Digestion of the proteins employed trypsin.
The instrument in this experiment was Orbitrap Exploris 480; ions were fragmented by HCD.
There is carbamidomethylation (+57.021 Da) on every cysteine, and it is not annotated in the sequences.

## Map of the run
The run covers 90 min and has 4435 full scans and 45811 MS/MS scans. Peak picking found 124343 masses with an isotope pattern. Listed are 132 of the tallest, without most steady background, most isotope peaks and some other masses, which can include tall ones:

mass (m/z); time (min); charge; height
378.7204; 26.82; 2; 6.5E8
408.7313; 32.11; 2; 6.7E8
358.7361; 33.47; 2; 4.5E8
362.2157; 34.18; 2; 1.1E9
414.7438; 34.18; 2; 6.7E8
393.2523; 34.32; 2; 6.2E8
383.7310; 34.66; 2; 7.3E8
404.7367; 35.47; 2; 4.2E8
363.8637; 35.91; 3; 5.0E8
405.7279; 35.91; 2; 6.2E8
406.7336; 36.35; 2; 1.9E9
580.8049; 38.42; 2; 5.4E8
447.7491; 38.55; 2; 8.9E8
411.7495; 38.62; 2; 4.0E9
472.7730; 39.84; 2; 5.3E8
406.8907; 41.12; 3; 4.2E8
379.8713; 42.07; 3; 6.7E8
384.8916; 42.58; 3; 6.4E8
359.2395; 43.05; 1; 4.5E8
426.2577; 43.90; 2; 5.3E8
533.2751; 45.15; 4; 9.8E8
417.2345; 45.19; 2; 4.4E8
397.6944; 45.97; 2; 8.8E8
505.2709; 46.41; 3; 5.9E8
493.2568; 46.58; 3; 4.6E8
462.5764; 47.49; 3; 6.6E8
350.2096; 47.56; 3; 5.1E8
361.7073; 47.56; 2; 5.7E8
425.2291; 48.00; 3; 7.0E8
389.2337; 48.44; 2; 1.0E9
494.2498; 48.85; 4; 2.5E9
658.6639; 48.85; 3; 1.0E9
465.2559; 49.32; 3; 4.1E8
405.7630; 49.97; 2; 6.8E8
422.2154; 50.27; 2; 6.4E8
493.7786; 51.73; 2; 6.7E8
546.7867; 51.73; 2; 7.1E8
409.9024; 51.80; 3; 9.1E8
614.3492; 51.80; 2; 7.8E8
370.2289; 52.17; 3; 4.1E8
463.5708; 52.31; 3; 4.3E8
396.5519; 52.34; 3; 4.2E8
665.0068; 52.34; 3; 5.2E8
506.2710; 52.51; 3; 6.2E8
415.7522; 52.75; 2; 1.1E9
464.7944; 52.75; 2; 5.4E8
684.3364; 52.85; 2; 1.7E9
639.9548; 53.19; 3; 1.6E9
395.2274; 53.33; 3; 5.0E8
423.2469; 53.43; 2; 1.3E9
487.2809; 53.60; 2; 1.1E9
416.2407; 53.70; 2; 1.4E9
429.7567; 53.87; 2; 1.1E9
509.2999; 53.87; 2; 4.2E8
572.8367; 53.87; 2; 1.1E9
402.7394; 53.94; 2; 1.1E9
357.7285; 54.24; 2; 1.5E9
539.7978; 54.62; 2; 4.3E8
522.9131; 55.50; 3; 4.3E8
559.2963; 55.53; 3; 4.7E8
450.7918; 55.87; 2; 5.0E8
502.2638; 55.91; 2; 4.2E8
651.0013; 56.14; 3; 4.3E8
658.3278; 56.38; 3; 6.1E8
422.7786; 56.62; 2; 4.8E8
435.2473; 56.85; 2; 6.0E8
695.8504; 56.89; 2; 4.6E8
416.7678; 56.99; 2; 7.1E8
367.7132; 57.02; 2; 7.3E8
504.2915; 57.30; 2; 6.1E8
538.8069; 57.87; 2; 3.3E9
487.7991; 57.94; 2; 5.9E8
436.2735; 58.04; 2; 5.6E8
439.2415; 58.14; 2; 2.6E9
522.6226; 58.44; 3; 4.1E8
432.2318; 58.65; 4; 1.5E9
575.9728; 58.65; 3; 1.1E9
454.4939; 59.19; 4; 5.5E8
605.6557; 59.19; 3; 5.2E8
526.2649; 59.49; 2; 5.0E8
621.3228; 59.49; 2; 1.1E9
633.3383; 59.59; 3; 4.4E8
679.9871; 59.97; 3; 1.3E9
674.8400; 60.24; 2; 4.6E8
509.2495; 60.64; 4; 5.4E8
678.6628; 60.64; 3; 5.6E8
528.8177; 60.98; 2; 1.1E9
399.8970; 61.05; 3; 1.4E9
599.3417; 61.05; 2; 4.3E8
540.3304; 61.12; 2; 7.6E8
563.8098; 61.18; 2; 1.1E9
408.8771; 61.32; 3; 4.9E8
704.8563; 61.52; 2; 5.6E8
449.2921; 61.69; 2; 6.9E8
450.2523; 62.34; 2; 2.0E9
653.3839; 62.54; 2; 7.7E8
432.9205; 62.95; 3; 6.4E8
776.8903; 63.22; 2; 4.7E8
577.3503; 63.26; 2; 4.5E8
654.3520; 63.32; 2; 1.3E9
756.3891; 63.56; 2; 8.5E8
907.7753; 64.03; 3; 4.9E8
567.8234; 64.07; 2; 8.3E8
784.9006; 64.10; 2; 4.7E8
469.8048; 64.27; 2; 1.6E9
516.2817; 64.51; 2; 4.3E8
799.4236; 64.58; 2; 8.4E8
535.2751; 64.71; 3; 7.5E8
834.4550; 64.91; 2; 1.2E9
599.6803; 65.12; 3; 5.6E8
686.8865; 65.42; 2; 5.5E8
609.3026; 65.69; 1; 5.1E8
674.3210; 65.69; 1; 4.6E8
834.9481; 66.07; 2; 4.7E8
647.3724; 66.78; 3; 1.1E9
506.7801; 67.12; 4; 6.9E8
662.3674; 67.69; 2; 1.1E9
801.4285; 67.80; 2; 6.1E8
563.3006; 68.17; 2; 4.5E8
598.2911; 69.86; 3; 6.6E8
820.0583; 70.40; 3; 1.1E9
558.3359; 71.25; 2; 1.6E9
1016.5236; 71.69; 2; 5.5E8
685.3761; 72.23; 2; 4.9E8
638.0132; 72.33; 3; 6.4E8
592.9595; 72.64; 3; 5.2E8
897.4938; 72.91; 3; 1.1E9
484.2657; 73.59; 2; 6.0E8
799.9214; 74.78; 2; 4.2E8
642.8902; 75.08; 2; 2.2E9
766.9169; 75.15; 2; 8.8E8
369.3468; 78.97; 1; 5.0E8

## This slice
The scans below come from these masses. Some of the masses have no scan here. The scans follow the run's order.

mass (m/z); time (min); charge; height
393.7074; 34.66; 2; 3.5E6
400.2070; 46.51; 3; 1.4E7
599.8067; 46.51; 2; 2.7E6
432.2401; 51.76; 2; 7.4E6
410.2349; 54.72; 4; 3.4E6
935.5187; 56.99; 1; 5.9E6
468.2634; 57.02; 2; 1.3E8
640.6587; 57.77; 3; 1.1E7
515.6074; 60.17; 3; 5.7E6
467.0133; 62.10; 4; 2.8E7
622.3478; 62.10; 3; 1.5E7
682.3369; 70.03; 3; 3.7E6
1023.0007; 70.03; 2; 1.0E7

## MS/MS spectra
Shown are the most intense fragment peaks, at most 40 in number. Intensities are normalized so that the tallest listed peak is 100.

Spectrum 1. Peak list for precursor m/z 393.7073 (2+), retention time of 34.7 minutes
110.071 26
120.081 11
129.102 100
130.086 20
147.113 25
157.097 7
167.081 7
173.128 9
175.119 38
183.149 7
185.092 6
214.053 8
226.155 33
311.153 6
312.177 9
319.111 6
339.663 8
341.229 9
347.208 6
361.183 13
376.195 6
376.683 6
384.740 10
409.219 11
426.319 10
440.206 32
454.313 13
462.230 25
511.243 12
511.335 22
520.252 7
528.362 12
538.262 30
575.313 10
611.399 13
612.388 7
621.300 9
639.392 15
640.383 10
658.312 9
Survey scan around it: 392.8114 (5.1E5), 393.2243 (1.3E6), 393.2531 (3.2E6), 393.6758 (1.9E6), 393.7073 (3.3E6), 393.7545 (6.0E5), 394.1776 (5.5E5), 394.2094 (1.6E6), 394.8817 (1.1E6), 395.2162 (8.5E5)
Labelled peaks:
175.119 → y1+
361.183 → y3+
462.230 → y4+
575.313 → y5+
ID: NPITGER
Reliability: 0.75
Other candidates: nothing close
Probably mixed in: RLAIGQK/2 at m/z 393.25, with y1+ 147.113, b3+ 341.229, b4+ 454.313, b5+ 511.335, b6+ 639.392

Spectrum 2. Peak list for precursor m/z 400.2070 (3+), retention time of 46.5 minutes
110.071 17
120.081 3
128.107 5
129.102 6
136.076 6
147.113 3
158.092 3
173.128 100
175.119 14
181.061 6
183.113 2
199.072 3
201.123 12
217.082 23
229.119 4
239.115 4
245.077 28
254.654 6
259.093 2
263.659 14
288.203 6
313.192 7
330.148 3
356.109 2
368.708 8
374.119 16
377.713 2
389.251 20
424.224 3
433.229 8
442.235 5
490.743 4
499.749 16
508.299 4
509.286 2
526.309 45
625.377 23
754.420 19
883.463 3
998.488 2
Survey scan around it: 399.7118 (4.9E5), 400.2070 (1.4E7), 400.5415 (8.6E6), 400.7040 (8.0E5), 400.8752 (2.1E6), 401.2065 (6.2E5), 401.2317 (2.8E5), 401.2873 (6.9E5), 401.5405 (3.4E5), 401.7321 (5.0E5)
Labelled peaks:
110.071 → imm H
158.092 → y1-NH3+
173.128 → a2+
175.119 → y1+
183.113 → b2-H2O+
201.123 → b2+
217.082 → int. DE-CO
229.119 → int. LD
239.115 → int. HT
245.077 → int. DE
254.654 → y4-H2O++
259.093 → int. EE
263.659 → y4++
288.203 → y2+
313.192 → y5++
356.109 → int. DEE-H2O
368.708 → y6-H2O++
374.119 → int. DEE
377.713 → y6++
389.251 → y3+
433.229 → y7-H2O++
442.235 → y7++
490.743 → y8-H2O++
499.749 → y8++
508.299 → y4-H2O+
509.286 → y4-NH3+
526.309 → y4+
625.377 → y5+
754.420 → y6+
883.463 → y7+
998.488 → y8+
ID: SLDEEVHTLR
Reliability: 0.99
Other candidates: nothing close

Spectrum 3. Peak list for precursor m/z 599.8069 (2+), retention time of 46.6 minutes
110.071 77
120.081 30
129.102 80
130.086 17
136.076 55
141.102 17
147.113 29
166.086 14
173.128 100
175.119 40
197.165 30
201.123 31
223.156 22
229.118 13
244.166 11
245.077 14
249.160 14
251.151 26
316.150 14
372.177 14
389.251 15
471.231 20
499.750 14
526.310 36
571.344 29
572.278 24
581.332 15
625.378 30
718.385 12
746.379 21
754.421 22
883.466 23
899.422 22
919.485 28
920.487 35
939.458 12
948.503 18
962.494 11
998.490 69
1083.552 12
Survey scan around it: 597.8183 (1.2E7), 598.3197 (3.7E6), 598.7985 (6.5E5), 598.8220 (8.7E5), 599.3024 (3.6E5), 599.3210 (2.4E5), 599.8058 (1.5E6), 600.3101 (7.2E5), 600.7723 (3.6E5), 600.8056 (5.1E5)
The same neutral mass as scan 2, at another charge and at about the same time. The peaks in common include that scan's y1+, y3+, y4+, y5+, y6+, y7+, y8+ and y8++.
Labelled peaks:
110.071 → imm H
173.128 → a2+
175.119 → y1+
201.123 → b2+
229.118 → int. LD
245.077 → int. DE
316.150 → b3+
389.251 → y3+
499.750 → y8++
526.310 → y4+
625.378 → y5+
754.421 → y6+
883.466 → y7+
998.490 → y8+
ID: SLDEEVHTLR
Reliability: 0.99
Other candidates: nothing close

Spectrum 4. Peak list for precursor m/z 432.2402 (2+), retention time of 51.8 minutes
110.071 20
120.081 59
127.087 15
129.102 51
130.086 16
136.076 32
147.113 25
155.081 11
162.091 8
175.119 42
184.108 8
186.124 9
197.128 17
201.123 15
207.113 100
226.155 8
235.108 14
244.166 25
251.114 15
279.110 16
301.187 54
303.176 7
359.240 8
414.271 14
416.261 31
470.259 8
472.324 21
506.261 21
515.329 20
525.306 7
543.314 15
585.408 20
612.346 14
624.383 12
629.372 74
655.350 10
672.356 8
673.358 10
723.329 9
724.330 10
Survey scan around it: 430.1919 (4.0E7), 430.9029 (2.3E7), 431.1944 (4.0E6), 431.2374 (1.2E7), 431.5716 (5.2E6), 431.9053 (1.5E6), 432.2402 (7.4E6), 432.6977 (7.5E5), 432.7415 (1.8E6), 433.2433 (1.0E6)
Labelled peaks:
120.081 → imm F
175.119 → y1+
207.113 → a2+
235.108 → b2+
303.176 → y2+
416.261 → y3+
515.329 → y4+
612.346 → y5-NH3+
629.372 → y5+
ID: SFNVLQR
Reliability: 0.90
Other candidates: nothing close

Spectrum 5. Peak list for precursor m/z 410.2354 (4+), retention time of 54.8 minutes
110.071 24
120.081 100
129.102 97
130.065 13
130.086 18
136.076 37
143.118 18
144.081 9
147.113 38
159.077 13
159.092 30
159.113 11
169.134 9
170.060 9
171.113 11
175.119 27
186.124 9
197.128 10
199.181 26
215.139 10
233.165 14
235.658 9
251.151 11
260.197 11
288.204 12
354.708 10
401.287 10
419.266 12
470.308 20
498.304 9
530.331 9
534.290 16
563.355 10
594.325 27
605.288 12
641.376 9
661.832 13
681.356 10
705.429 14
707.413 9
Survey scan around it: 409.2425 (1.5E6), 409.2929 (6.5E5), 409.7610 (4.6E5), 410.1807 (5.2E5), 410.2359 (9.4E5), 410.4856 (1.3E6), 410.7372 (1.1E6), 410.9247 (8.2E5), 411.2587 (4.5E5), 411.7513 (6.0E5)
Labelled peaks:
120.081 → imm F
129.102 → y1-H2O+
130.086 → y1-NH3+
136.076 → imm Y
147.113 → y1+
159.092 → imm W
419.266 → y4+
534.290 → y5+
641.376 → b5-NH3+
681.356 → y6+
ID: KRPIYWLFDSGKK
Reliability: 0.90
Other candidates: nothing close

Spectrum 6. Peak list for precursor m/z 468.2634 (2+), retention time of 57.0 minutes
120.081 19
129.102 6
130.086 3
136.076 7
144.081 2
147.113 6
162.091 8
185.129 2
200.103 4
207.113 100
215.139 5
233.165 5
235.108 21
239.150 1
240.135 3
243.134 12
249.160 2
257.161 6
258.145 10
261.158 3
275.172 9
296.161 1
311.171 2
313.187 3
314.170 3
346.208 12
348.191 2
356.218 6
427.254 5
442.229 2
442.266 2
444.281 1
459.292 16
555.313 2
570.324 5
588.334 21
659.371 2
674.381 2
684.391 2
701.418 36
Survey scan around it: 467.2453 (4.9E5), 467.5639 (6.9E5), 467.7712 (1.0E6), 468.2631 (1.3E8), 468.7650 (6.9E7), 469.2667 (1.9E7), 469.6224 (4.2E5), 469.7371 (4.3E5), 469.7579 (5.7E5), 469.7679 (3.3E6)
Labelled peaks:
120.081 → imm F
129.102 → y1-H2O+
130.086 → y1-NH3+
147.113 → y1+
185.129 → int. LA
200.103 → int. AQ
207.113 → a2+
215.139 → int. LE-CO
233.165 → int. FL-CO
235.108 → b2+
243.134 → int. LE
257.161 → y2-H2O+
258.145 → y2-NH3+
261.158 → int. FL
275.172 → y2+
296.161 → int. ELA-H2O
313.187 → int. LAQ
314.170 → int. ELA
346.208 → y3+
348.191 → b3+
356.218 → int. LEL
427.254 → int. LELA
442.229 → int. ELAQ
442.266 → y4-NH3+
459.292 → y4+
570.324 → y5-H2O+
588.334 → y5+
684.391 → y6-NH3+
701.418 → y6+
ID: SFLELAQK
Reliability: 0.99
Other candidates: nothing close

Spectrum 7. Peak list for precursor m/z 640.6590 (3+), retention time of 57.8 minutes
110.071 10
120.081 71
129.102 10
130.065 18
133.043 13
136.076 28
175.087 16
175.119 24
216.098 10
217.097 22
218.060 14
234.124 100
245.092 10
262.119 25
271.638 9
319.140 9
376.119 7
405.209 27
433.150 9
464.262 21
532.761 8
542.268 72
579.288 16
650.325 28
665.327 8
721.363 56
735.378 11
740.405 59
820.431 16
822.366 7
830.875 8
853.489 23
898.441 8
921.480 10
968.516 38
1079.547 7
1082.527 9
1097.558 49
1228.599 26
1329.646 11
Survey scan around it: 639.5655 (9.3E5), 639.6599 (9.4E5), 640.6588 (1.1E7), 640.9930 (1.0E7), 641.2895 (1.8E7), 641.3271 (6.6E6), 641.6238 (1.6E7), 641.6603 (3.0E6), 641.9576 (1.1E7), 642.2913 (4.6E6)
Labelled peaks:
110.071 → imm H
120.081 → imm F
136.076 → imm Y
175.119 → y1+
464.262 → y4+
579.288 → y5+
650.325 → y6+
721.363 → y7+
735.378 → b8+
820.431 → y8+
898.441 → b9+
921.480 → y9+
1082.527 → b11-H2O+
ID: ASPHIGTAYTTVAADAFAR
Reliability: 0.99
Other candidates: nothing close

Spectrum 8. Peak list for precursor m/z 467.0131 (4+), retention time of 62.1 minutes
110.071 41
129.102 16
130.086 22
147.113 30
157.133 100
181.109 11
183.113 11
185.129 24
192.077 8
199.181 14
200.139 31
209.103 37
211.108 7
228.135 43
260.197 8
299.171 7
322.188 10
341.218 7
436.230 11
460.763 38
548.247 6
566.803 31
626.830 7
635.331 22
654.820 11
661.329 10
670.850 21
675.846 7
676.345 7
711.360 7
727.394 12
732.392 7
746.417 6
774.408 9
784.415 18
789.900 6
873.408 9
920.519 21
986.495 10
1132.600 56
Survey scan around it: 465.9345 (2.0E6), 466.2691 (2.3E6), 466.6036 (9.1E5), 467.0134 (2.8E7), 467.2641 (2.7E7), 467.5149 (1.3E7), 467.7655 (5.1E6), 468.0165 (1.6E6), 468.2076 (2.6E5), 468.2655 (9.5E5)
Labelled peaks:
110.071 → imm H
129.102 → y1-H2O+
130.086 → y1-NH3+
147.113 → y1+
157.133 → a2+
181.109 → int. AH-CO
185.129 → b2+
200.139 → int. IN-CO
209.103 → int. AH
228.135 → int. IN
260.197 → y2+
299.171 → int. NIA
322.188 → int. IAH
341.218 → int. LIN
436.230 → int. NIAH
460.763 → y7++
548.247 → int. FRDE
566.803 → y9++
635.331 → y10++
670.850 → y11++
727.394 → y12++
784.415 → y13++
920.519 → y7+
1132.600 → y9+
ID: ALINIAHPDFRDELIK
Reliability: 0.99
Other candidates: nothing close

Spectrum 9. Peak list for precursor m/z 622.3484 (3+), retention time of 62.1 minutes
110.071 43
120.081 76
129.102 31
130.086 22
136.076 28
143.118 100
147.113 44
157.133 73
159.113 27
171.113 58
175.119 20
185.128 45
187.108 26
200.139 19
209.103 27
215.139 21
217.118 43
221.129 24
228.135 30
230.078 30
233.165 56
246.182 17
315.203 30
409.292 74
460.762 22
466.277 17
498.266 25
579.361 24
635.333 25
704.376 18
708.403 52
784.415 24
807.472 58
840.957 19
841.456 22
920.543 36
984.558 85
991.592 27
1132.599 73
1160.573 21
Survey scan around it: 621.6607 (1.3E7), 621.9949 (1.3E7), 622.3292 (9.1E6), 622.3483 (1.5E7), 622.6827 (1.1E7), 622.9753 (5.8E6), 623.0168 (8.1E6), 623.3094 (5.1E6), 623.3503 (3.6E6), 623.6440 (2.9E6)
Same neutral mass as scan 8, in a different charge state and at about the same time. The peaks in common include that scan's b2+, y1+, y7++, y9+, y10++ and y13++.
Labelled peaks:
110.071 → imm H
120.081 → imm F
129.102 → y1-H2O+
130.086 → y1-NH3+
147.113 → y1+
157.133 → a2+
185.128 → b2+
460.762 → y7++
635.333 → y10++
784.415 → y13++
840.957 → y14++
841.456 → y14++ M+1
1132.599 → y9+
ID: ALINIAHPDFRDELIK
Reliability: 0.90
Other candidates: nothing close
Probably mixed in: DNTESAEEALVEIYKR/3 at m/z 622.98, with y1+ 175.119, b2+ 230.078, y3+ 466.277, y4+ 579.361, y5+ 708.403, y6+ 807.472, y8+ 991.592

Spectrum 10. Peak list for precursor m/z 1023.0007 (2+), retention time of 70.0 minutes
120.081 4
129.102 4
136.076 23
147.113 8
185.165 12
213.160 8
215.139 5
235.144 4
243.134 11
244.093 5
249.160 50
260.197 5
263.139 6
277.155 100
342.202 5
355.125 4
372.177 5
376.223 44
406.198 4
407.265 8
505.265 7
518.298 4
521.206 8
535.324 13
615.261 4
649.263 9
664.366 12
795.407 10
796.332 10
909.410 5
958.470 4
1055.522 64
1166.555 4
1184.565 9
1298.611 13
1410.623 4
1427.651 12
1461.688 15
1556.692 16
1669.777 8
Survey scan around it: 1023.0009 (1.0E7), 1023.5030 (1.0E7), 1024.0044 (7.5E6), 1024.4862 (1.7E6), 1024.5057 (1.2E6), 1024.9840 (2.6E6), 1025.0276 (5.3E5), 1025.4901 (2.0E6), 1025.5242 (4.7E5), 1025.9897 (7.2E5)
Labelled peaks:
120.081 → imm F
129.102 → y1-H2O+
136.076 → imm Y
147.113 → y1+
185.165 → int. VI-CO
213.160 → int. VI
215.139 → int. IE-CO
235.144 → int. YV-CO
243.134 → int. IE
244.093 → int. EN
249.160 → a2+
260.197 → y2+
263.139 → int. YV
277.155 → b2+
342.202 → int. VIE
372.177 → int. IEE
376.223 → b3+
407.265 → y3+
505.265 → int. YVIE
518.298 → y4-NH3+
521.206 → int. EPYM
535.324 → y4+
649.263 → int. PYMEQ
664.366 → y5+
795.407 → y6+
796.332 → int. PYMEQF
958.470 → y7+
1055.522 → y8+
1166.555 → y9-H2O+
1184.565 → y9+
1298.611 → y10+
1410.623 → y11-NH3+
1427.651 → y11+
1556.692 → y12+
1669.777 → y13+
ID: LYVIEENEPYMEQFIK
Reliability: 0.99
Other candidates: nothing close

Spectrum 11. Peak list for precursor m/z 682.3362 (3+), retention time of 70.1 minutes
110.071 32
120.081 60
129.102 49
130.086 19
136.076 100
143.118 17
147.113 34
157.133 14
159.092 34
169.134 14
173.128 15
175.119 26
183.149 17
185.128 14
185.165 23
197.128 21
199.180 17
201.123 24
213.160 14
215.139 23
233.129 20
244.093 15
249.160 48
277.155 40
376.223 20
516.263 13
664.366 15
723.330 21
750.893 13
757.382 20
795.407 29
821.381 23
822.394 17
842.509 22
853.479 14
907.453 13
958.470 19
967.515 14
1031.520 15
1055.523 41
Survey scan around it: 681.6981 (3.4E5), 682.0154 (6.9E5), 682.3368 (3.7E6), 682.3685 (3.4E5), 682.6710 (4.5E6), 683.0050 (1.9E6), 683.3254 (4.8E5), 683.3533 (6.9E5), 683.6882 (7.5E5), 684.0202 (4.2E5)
The same neutral mass as scan 10, at another charge and at about the same time. The peaks in common include that scan's b2+, b3+, y1+, y5+, y6+, y7+ and y8+.
Labelled peaks:
120.081 → imm F
129.102 → y1-H2O+
130.086 → y1-NH3+
136.076 → imm Y
147.113 → y1+
185.165 → int. VI-CO
213.160 → int. VI
244.093 → int. EN
249.160 → a2+
277.155 → b2+
376.223 → b3+
664.366 → y5+
795.407 → y6+
958.470 → y7+
1055.523 → y8+
ID: LYVIEENEPYMEQFIK
Reliability: 0.90
Other candidates: nothing close

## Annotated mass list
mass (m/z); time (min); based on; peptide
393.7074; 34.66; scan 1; NPITGER (uncertain)
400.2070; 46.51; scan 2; SLDEEVHTLR
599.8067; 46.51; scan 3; SLDEEVHTLR
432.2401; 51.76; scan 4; SFNVLQR
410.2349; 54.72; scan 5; KRPIYWLFDSGKK
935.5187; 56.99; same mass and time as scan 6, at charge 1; SFLELAQK
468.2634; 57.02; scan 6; SFLELAQK
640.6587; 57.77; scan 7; ASPHIGTAYTTVAADAFAR
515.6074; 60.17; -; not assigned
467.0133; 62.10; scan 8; ALINIAHPDFRDELIK
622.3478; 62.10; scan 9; ALINIAHPDFRDELIK
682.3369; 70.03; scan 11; LYVIEENEPYMEQFIK
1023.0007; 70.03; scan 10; LYVIEENEPYMEQFIK